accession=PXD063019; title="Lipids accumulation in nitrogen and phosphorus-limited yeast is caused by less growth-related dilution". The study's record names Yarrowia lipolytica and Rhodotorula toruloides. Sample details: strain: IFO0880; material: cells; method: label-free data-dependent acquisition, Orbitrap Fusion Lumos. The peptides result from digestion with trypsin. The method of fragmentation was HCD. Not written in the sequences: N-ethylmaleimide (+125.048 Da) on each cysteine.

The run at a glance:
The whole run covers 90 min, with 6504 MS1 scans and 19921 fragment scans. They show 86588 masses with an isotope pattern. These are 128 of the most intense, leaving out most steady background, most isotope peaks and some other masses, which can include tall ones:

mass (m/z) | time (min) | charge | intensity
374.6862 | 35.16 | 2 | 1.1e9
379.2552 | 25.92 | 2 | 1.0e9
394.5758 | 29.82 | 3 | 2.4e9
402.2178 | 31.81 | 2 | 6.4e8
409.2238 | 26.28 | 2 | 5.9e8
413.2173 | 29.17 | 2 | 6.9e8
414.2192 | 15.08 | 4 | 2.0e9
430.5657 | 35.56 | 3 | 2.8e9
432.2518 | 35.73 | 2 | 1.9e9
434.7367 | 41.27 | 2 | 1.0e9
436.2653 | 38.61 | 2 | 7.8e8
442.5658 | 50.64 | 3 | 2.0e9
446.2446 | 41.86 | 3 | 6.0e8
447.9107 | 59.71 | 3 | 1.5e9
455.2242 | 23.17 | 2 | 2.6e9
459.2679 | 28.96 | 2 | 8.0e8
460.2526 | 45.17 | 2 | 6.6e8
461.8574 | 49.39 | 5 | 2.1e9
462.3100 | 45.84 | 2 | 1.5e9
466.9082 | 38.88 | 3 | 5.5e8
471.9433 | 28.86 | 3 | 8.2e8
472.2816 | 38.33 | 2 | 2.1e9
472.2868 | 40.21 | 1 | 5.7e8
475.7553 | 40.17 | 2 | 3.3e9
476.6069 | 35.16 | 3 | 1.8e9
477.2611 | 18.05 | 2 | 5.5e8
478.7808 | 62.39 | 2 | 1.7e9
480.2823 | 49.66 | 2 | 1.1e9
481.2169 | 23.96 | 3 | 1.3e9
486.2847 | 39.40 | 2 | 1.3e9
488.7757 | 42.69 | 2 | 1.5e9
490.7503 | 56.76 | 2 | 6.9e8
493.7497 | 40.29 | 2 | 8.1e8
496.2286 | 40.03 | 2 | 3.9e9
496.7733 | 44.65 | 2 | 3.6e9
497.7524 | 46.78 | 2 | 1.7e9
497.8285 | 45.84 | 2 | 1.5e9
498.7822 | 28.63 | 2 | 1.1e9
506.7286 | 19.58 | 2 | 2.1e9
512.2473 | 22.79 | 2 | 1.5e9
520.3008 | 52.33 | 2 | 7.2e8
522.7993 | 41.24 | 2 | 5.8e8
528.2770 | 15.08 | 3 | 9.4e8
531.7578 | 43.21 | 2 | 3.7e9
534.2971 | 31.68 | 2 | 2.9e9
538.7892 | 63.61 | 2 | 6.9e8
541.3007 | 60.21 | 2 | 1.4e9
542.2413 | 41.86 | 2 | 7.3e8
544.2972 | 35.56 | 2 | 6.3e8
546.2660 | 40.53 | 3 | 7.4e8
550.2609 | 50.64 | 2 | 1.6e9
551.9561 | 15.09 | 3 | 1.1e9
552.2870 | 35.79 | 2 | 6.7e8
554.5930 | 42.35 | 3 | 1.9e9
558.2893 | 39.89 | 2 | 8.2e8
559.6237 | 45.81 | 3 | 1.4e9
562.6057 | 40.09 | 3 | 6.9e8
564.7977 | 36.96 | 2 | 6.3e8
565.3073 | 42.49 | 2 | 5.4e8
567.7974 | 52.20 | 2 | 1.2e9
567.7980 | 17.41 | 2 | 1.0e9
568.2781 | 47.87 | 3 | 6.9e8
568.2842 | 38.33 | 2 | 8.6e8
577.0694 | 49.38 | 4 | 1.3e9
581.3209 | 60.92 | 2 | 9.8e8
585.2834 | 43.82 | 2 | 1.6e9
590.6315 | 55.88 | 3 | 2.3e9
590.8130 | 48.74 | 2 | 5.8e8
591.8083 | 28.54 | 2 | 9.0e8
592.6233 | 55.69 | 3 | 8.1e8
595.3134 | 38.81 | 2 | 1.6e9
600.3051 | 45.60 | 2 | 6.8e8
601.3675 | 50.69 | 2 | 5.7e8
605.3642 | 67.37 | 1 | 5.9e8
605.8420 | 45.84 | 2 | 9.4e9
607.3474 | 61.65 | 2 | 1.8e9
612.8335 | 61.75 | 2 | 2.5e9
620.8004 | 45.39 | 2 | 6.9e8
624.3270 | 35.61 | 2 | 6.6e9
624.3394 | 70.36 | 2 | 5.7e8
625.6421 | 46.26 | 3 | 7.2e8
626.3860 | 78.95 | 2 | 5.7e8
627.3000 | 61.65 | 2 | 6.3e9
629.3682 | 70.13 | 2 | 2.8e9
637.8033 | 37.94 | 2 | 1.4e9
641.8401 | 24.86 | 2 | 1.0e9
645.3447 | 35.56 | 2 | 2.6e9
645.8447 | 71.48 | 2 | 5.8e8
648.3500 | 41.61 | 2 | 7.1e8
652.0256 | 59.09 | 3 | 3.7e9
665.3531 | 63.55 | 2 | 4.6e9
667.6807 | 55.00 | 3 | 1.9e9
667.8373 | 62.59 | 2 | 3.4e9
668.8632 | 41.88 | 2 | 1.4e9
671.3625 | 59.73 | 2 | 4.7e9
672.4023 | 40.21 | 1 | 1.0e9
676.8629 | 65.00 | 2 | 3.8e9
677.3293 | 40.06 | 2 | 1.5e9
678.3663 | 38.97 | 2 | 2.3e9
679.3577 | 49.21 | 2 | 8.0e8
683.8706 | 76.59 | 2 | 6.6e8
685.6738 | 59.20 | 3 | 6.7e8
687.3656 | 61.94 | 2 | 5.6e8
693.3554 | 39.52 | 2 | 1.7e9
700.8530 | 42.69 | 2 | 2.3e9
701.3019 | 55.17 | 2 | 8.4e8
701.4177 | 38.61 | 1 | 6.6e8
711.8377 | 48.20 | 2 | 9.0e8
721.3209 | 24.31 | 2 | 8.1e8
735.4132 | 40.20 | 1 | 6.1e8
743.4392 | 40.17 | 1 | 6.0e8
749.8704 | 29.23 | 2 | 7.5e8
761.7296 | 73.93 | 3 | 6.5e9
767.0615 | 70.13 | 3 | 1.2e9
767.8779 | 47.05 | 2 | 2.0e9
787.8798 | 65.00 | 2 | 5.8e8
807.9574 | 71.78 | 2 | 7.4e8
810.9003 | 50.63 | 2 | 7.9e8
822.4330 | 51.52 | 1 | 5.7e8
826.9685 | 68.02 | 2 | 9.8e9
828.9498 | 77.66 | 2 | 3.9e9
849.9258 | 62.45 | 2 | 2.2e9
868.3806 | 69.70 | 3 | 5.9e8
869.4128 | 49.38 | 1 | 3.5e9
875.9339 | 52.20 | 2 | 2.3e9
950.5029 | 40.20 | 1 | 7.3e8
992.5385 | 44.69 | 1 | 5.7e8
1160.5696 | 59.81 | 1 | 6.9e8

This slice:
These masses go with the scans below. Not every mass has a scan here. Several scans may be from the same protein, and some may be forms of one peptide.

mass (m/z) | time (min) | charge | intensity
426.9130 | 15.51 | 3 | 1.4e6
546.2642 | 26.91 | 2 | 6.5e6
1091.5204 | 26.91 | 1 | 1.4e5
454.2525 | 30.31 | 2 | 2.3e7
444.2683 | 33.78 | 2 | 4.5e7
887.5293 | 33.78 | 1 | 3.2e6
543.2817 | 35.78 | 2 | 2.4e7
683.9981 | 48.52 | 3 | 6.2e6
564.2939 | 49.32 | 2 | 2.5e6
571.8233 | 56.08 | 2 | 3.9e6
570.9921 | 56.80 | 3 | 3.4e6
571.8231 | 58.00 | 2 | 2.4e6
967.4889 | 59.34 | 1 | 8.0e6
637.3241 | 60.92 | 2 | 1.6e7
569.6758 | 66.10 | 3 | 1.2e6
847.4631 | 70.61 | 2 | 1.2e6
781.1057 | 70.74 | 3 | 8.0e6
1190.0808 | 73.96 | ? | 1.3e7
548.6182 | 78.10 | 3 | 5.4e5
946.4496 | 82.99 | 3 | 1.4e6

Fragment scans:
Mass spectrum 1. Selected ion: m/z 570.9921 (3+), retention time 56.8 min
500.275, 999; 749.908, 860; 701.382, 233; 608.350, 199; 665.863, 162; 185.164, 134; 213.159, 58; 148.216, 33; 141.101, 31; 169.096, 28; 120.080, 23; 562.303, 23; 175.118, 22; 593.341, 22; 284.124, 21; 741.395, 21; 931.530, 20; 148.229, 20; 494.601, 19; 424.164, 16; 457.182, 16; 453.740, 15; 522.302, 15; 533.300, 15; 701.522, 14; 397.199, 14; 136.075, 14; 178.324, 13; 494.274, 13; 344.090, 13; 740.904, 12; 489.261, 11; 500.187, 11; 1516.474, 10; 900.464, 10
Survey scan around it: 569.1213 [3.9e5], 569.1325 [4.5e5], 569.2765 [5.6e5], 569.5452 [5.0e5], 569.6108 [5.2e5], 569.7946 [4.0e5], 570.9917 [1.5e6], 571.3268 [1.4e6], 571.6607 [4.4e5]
Sequence: IVPADQRPQLAFISR - secure
Protein: NmrA-like family protein (FGENESH: predicted gene_8.148, A0A0K3CIH0)
Fragment matches: 120.080: imm(F), 141.101: int. PA-28, 169.096: int. PA, 175.118: y1, 185.164: a2, 213.159: b2, 284.124: int. PAD, 494.274: b9-18^2, 500.275: y13^3, 522.302: y4, 533.300: y14^3, 593.341: y5, 608.350: y10^2, 665.863: y11^2, 701.382: y12^2, 740.904: y13-18^2, 741.395: y13-17^2, 749.908: y13^2, 931.530: y8

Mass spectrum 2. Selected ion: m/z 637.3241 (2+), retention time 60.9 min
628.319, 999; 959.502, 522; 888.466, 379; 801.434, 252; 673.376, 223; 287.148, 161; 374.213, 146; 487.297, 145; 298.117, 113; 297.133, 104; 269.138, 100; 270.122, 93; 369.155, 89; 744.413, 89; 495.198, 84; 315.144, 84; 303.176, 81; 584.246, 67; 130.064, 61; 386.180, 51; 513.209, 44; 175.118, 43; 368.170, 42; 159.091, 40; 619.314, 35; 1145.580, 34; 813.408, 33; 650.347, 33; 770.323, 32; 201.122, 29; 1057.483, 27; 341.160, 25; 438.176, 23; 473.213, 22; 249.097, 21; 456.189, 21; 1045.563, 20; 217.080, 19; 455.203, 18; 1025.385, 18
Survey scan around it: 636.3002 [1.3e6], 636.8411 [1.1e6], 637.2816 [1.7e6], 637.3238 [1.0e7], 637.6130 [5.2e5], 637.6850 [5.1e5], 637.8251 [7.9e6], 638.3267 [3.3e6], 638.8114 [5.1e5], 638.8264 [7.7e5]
Sequence: QWASGAWLAGAR - secure
Protein: RRM domain-containing protein (AAT19DRAFT_10641, A0A2S9ZZD8)
Fragment matches: 159.091: imm(W), 175.118: y1, 287.148: a2, 297.133: b2-18, 298.117: b2-17, 303.176: y3, 315.144: b2, 368.170: b3-18, 369.155: b3-17, 374.213: y4, 386.180: b3, 455.203: b4-18, 456.189: b4-17, 473.213: b4, 487.297: y5, 513.209: b5-17, 584.246: b6-17, 628.319: precursor-18^2, 673.376: y6, 744.413: y7, 770.323: b7-17, 801.434: y8, 888.466: y9, 959.502: y10, 1145.580: y11

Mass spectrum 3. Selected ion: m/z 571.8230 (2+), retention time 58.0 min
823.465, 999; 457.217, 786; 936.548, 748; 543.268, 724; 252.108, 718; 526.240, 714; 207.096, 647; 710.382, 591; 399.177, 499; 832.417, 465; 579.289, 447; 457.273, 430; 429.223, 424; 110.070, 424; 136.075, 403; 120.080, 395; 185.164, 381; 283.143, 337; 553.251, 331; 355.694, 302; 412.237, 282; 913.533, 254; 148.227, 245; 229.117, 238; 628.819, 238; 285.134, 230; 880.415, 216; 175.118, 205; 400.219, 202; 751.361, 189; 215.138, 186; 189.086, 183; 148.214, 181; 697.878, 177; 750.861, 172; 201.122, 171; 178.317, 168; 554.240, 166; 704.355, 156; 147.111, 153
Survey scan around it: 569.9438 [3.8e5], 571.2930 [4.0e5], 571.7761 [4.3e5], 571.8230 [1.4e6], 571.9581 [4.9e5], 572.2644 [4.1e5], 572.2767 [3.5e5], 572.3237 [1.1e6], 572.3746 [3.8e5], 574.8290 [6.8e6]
Sequence: KDGVPNVLITS - favoured
Protein: methionine--tRNA ligase (FGENESH: predicted gene_3.344, A0A0K3CBL9), if the peptide is right
Fragment matches: 189.086: y2-18, 207.096: y2, 283.143: b3-18, 355.694: b7^2, 400.219: b4, 412.237: b8^2, 710.382: b7, 823.465: b8, 936.548: b9

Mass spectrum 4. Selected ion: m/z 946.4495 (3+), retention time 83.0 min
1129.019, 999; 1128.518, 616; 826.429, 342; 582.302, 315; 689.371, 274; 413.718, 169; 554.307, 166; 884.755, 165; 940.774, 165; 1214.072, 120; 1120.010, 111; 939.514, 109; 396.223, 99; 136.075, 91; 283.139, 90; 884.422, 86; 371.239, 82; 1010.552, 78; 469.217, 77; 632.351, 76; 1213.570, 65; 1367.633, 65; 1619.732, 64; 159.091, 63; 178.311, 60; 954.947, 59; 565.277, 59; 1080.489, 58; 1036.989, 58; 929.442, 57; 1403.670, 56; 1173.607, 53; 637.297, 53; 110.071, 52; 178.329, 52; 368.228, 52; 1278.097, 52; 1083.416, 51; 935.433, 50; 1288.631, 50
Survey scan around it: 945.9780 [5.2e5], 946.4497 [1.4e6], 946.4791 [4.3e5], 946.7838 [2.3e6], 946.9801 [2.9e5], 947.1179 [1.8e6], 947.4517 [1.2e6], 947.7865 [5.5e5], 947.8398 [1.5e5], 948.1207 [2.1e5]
Sequence: WPQGIPSYFAASEDDYAIHGGGFPVR - secure
Protein: DUF967 domain protein (FGENESH: predicted gene_5.27, A0A0K3CHE8)
Fragment matches: 110.071: imm(H), 136.075: imm(Y), 159.091: imm(W), 283.139: int. PQG, 371.239: y3, 396.223: int. PQGI, 413.718: y8^2, 469.217: b4, 554.307: a5, 565.277: b5-17, 582.302: b5, 632.351: y6, 637.297: int. PSYFAA, 689.371: y7, 826.429: y8, 884.422: y25^3, 884.755: y25^3 isotope, 929.442: b8, 939.514: y9, 940.774: precursor-17^3, 954.947: y18^2, 1010.552: y10, 1120.010: y21-17^2, 1128.518: y21^2, 1129.019: y21^2 isotope, 1173.607: y11, 1213.570: y23^2, 1214.072: y23^2 isotope, 1288.631: y12, 1403.670: y13, 1619.732: y15

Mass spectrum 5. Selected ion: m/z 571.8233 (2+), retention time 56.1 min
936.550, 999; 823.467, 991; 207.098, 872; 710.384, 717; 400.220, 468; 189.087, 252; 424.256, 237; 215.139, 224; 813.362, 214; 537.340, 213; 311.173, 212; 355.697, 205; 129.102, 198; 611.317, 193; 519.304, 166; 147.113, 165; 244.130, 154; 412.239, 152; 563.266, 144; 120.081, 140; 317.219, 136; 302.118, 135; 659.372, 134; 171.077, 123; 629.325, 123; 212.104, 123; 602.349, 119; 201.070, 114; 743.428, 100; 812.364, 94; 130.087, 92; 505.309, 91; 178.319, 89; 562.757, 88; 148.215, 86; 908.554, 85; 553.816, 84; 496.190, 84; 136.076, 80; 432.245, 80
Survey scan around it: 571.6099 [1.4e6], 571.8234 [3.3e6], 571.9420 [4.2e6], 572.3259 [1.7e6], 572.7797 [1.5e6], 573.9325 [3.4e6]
Sequence: KDGVPNVLITS - secure
Protein: methionine--tRNA ligase (FGENESH: predicted gene_3.344, A0A0K3CBL9)
Fragment matches: 189.087: y2-18, 207.098: y2, 212.104: int. PN, 215.139: int. IT, 244.130: b2, 311.173: int. VPN, 355.697: b7^2, 400.220: b4, 412.239: b8^2, 424.256: int. PNVL, 519.304: b10^2, 537.340: int. PNVLI, 611.317: b6, 710.384: b7, 743.428: y7, 823.467: b8, 908.554: a9, 936.550: b9

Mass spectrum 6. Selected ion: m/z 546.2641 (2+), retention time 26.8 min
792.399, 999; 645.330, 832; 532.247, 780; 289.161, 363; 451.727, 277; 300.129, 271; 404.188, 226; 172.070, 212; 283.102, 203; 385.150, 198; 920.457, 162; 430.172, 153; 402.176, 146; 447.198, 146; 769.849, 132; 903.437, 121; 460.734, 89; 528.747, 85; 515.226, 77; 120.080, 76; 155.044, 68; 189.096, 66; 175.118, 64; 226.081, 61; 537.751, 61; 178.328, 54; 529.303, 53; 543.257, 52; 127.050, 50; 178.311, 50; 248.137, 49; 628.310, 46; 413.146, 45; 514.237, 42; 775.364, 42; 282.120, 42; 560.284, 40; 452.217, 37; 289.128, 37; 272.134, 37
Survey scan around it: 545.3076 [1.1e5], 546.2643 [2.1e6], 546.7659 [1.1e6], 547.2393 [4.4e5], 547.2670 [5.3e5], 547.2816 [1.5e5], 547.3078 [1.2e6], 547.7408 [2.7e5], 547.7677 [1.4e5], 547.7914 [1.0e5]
Sequence: GNQFIQDNR - secure
Protein: methionine--tRNA ligase (FGENESH: predicted gene_3.344, A0A0K3CBL9)
Fragment matches: 120.080: imm(F), 155.044: b2-17, 172.070: b2, 175.118: y1, 272.134: a3, 282.120: b3-18, 283.102: b3-17, 289.161: y2, 300.129: b3, 404.188: y3, 430.172: b4-17, 447.198: b4, 451.727: y7-18^2, 452.217: y7-17^2, 460.734: y7^2, 514.237: y4-18, 515.226: y4-17, 532.247: y4, 537.751: precursor-17^2, 543.257: b5-17, 560.284: b5, 628.310: y5-17, 645.330: y5, 775.364: y6-17, 792.399: y6, 903.437: y7-17, 920.457: y7

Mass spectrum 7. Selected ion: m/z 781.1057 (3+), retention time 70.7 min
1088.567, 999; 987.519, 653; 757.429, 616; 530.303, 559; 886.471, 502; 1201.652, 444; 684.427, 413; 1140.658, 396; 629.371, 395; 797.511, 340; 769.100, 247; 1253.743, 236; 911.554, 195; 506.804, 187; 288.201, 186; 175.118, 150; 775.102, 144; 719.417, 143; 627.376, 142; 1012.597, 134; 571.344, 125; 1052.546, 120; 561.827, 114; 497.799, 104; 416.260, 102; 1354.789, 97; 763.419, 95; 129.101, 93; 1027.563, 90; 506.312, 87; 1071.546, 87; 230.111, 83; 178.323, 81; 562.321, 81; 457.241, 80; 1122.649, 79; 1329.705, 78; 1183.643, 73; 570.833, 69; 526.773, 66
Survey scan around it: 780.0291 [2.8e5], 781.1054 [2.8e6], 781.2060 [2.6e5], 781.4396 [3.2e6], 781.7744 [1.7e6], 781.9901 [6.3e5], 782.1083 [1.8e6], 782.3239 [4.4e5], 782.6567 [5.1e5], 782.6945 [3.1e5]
Sequence: KLESLILNTQLTTEQVNQIR - secure
Protein: CID domain-containing protein (AAT19DRAFT_16246, A0A2T0A661)
Fragment matches: 175.118: y1, 230.111: int. TQ, 288.201: y2, 416.260: y3, 457.241: int. LNTQ, 497.799: b9-18^2, 506.804: b9^2, 530.303: y4, 561.827: b10-18^2, 562.321: b10-17^2, 570.833: b10^2, 571.344: b5, 627.376: b11^2, 629.371: y5, 684.427: b6, 719.417: b13-18^2, 757.429: y6, 775.102: precursor-18^3, 797.511: b7, 886.471: y7, 911.554: b8, 987.519: y8, 1012.597: b9, 1027.563: b18^2, 1071.546: y9-17, 1088.567: y9, 1122.649: b10-18, 1140.658: b10, 1183.643: y10-18, 1201.652: y10, 1253.743: b11, 1329.705: y11, 1354.789: b12

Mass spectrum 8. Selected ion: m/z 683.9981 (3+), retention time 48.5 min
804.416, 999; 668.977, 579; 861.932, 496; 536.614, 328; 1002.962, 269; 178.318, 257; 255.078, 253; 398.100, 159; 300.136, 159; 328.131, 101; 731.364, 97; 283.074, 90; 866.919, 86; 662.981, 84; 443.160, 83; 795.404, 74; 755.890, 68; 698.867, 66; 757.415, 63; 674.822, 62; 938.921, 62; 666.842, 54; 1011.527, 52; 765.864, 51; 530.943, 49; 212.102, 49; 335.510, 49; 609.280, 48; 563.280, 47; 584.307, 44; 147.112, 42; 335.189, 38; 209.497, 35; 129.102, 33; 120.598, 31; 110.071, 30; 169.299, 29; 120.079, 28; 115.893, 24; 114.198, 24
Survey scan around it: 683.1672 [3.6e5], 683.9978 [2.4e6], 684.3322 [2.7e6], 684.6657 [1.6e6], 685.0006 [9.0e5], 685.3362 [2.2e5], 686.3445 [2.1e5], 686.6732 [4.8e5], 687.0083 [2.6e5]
Sequence: CVDPNTQRPHTVGMIEK - probable
Protein: RHTO0S10e05688g1_1 (RHTO0S_10e05688g, A0A061B6Z9)
Fragment matches: 110.071: imm(H), 129.102: y1-18, 147.112: y1, 212.102: int. PN, 300.136: a2, 328.131: b2, 443.160: b3, 536.614: y14^3, 698.867: y12^2, 755.890: y13^2, 765.864: b13^2, 795.404: y14-18^2, 804.416: y14^2, 861.932: y15^2, 1011.527: y9

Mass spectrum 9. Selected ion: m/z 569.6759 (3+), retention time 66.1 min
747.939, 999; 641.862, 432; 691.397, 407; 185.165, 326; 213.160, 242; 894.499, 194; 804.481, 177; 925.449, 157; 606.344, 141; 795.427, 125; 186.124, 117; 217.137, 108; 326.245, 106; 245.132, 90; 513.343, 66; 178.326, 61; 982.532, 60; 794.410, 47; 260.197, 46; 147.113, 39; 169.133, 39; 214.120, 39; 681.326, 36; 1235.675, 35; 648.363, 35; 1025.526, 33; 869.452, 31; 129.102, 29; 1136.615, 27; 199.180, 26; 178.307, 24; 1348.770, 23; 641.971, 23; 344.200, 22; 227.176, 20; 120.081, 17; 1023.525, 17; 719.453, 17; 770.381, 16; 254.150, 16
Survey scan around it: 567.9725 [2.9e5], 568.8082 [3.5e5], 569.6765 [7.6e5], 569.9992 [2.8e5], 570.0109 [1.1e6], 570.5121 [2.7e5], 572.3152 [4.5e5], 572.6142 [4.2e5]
Sequence: VLLVAGERDGALPGVLK - secure
Protein: RHTO0S14e03048g1_1 (RHTO0S_14e03048g, A0A061BBS7)
Fragment matches: 129.102: y1-18, 147.113: y1, 185.165: a2, 199.180: int. LL-28, 213.160: b2, 227.176: int. LL, 254.150: int. PGV, 260.197: y2, 326.245: b3, 513.343: y5, 606.344: y12^2, 641.862: y13^2, 691.397: y14^2, 747.939: y15^2, 804.481: y16^2, 1348.770: b14

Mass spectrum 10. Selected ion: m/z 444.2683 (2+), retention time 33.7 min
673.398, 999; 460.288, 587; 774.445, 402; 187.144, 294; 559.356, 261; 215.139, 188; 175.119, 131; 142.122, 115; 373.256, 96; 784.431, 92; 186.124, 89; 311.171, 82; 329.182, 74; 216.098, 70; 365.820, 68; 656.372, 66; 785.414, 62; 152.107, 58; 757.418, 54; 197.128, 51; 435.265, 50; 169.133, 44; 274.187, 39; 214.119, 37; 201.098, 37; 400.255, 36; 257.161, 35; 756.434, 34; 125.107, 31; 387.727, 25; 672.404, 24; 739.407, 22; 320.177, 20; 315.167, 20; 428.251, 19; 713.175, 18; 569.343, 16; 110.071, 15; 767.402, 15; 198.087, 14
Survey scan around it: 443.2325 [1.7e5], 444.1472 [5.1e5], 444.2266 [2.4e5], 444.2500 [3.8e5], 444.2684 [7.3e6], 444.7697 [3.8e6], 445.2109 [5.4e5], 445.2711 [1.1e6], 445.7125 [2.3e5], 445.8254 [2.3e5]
Sequence: LTNVSVVR - secure
Protein: RHTO0S10e05688g1_1 (RHTO0S_10e05688g, A0A061B6Z9)
Fragment matches: 175.119: y1, 186.124: int. NV-28, 187.144: a2, 197.128: b2-18, 198.087: int. TN-18, 214.119: int. NV, 215.139: b2, 216.098: int. TN, 257.161: y2-17, 274.187: y2, 311.171: b3-18, 315.167: int. TNV, 329.182: b3, 373.256: y3, 387.727: y7^2, 400.255: a4, 428.251: b4, 435.265: precursor-18^2, 460.288: y4, 559.356: y5, 656.372: y6-17, 673.398: y6, 756.434: y7-18, 757.418: y7-17, 774.445: y7

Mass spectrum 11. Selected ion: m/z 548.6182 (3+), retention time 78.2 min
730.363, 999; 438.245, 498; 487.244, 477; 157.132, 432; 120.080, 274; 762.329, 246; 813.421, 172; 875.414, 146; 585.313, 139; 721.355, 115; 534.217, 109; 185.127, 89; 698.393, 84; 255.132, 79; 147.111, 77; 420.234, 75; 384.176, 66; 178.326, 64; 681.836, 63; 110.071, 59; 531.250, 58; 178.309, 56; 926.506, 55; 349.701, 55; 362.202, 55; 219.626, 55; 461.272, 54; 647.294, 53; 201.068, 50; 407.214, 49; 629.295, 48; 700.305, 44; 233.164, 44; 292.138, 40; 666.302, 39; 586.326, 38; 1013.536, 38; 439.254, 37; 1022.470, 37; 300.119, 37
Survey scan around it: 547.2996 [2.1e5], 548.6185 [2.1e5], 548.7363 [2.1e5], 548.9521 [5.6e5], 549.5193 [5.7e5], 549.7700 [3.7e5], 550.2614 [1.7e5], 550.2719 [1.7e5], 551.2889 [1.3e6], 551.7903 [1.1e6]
Sequence: AIPDSFSIDLFPGHK - secure
Protein: methionine--tRNA ligase (FGENESH: predicted gene_3.344, A0A0K3CBL9)
Fragment matches: 110.071: imm(H), 120.080: imm(F), 147.111: y1, 157.132: a2, 185.127: b2, 219.626: y4^2, 292.138: int. PGH, 300.119: int. PDS, 349.701: y6^2, 407.214: y7^2, 420.234: y4-18, 438.245: y4, 487.244: y13^3, 534.217: int. PDSFS, 585.313: y5, 681.836: y12^2, 698.393: y6, 721.355: y13-18^2, 730.363: y13^2, 813.421: y7, 926.506: y8, 1013.536: y9

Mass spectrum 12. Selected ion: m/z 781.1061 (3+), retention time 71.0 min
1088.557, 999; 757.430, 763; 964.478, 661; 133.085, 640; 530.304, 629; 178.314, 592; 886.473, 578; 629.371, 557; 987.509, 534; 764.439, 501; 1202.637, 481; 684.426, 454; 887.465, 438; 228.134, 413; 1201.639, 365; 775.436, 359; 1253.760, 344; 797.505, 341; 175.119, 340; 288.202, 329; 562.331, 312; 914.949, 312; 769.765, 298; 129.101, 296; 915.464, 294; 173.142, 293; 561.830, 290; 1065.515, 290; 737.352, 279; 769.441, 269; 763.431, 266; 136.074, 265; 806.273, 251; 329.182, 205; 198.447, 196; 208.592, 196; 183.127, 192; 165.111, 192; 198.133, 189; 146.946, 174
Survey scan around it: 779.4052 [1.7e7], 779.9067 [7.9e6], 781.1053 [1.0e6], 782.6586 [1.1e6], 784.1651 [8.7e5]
The same precursor as scan 7 and at about the same time. Recurring here: that scan's y2, y4, y5, y6, y7, y8, y9 and y10.
Sequence: KLESLILNTQLTTEQVNQIR - secure
Protein: CID domain-containing protein (AAT19DRAFT_16246, A0A2T0A661)
Fragment matches: 175.119: y1, 228.134: int. LN, 288.202: y2, 329.182: int. LNT, 530.304: y4, 561.830: b10-18^2, 562.331: b10-18^2 isotope, 629.371: y5, 684.426: b6, 757.430: y6, 775.436: precursor-17^3, 797.505: b7, 886.473: y7, 987.509: y8, 1088.557: y9, 1201.639: y10, 1202.637: y10 isotope

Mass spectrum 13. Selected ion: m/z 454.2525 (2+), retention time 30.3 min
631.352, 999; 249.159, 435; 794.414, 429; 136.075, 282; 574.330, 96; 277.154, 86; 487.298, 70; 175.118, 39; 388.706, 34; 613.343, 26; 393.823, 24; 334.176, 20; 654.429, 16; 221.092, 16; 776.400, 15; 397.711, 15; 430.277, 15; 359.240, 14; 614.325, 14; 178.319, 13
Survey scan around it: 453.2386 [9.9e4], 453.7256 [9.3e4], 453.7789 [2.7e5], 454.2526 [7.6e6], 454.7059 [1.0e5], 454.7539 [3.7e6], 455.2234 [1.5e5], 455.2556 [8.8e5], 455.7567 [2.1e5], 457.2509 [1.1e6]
Sequence: IYGSGAALR - secure
Protein: Replication factor C subunit 3 (Rt10032_c18g5967, A0A511KNJ7)
Fragment matches: 136.075: imm(Y), 175.118: y1, 221.092: int. YG, 249.159: a2, 277.154: b2, 334.176: b3, 359.240: y3, 388.706: y8-18^2, 397.711: y8^2, 430.277: y4, 487.298: y5, 574.330: y6, 613.343: y7-18, 614.325: y7-17, 631.352: y7, 776.400: y8-18, 794.414: y8

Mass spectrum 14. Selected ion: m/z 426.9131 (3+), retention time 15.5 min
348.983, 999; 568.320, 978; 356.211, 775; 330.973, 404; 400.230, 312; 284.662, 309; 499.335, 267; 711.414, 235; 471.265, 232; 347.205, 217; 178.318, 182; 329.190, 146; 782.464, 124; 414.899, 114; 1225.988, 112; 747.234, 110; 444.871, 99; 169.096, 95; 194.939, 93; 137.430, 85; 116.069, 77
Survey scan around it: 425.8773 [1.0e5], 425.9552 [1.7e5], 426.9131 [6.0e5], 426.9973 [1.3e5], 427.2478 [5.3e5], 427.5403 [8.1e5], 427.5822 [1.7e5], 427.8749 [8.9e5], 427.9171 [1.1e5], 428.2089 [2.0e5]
Sequence: IRTKPDPAAPGR - probable
Protein: RRM domain-containing protein (AAT19DRAFT_10641, A0A2S9ZZD8)
Fragment matches: 169.096: int. PA, 284.662: y6^2, 329.190: y3, 347.205: b6-18^2, 356.211: b6^2, 400.230: y4, 471.265: y5, 499.335: b4, 568.320: y6, 711.414: b6

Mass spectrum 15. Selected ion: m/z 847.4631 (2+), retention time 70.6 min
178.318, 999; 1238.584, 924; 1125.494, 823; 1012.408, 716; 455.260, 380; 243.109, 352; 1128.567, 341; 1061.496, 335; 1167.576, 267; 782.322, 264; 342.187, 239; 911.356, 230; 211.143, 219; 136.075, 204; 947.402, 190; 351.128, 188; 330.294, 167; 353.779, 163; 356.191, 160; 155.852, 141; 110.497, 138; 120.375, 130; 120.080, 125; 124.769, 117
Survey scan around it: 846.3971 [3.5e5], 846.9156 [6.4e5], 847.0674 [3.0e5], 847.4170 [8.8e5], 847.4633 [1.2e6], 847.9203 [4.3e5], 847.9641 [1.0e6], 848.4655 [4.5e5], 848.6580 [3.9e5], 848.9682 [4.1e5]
Sequence: unknown

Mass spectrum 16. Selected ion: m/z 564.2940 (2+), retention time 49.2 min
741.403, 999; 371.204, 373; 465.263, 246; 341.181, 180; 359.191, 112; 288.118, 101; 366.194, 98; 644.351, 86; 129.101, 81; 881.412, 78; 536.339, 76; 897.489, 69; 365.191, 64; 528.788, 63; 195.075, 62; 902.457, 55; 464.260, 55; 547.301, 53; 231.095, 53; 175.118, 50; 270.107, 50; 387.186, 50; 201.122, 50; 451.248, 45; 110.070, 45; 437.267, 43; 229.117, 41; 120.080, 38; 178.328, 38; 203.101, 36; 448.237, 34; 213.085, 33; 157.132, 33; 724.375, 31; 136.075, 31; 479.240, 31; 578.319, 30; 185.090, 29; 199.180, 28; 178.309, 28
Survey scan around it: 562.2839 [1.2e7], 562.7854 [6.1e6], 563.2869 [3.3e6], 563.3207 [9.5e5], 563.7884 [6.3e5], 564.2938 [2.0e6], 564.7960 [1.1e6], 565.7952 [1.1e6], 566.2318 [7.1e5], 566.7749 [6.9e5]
Sequence: ETGVPPSVWR - secure
Protein: methionine--tRNA ligase (FGENESH: predicted gene_3.344, A0A0K3CBL9)
Fragment matches: 175.118: y1, 185.090: int. PS, 203.101: a2, 213.085: b2-18, 231.095: b2, 270.107: b3-18, 288.118: b3, 359.191: a4, 371.204: y6^2, 387.186: b4, 547.301: y4, 644.351: y5, 724.375: y6-17, 741.403: y6, 897.489: y8

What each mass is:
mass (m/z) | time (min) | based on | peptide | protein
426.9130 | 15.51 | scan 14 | IRTKPDPAAPGR | RRM domain-containing protein (A0A2S9ZZD8)
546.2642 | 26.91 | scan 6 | GNQFIQDNR | methionine--tRNA ligase (A0A0K3CBL9)
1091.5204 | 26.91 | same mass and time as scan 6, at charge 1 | GNQFIQDNR | methionine--tRNA ligase (A0A0K3CBL9)
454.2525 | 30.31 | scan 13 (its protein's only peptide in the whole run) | IYGSGAALR | Replication factor C subunit 3 (A0A511KNJ7) (rests on one peptide)
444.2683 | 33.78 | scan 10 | LTNVSVVR | RHTO0S10e05688g1_1 (A0A061B6Z9)
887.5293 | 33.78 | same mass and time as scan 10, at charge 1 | LTNVSVVR | RHTO0S10e05688g1_1 (A0A061B6Z9)
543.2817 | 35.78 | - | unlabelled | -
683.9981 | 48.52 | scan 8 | CVDPNTQRPHTVGMIEK | RHTO0S10e05688g1_1 (A0A061B6Z9)
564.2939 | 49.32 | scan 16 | ETGVPPSVWR | methionine--tRNA ligase (A0A0K3CBL9)
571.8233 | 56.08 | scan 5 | KDGVPNVLITS | methionine--tRNA ligase (A0A0K3CBL9)
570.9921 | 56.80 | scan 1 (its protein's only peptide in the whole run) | IVPADQRPQLAFISR | NmrA-like family protein (A0A0K3CIH0) (rests on one peptide)
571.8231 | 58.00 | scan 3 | KDGVPNVLITS (uncertain) | methionine--tRNA ligase (A0A0K3CBL9), if the peptide is right
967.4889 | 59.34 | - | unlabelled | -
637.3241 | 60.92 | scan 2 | QWASGAWLAGAR | RRM domain-containing protein (A0A2S9ZZD8)
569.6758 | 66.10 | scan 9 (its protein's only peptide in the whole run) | VLLVAGERDGALPGVLK | RHTO0S14e03048g1_1 (A0A061BBS7) (rests on one peptide)
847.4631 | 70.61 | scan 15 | unlabelled | -
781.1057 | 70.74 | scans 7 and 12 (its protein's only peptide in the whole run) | KLESLILNTQLTTEQVNQIR | CID domain-containing protein (A0A2T0A661) (rests on one peptide)
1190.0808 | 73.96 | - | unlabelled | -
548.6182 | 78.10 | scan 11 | AIPDSFSIDLFPGHK | methionine--tRNA ligase (A0A0K3CBL9)
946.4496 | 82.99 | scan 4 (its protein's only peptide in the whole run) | WPQGIPSYFAASEDDYAIHGGGFPVR | DUF967 domain protein (A0A0K3CHE8) (rests on one peptide)

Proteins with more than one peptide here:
- Scans 2 and 14: 2 peptides of RRM domain-containing protein (AAT19DRAFT_10641, A0A2S9ZZD8). These scans cover residues 69-80 and 638-649 of its 822 residues.
- Scans 5, 6, 11 and 16: 4 peptides of methionine--tRNA ligase (FGENESH: predicted gene_3.344, A0A0K3CBL9). These scans cover residues 37-47, 393-402, 512-520 and 572-586 of its 710 residues. Scan 3 may belong here too.
- Scans 8 and 10: 2 peptides of RHTO0S10e05688g1_1 (RHTO0S_10e05688g, A0A061B6Z9). These scans cover residues 13-20 and 120-136 of its 252 residues.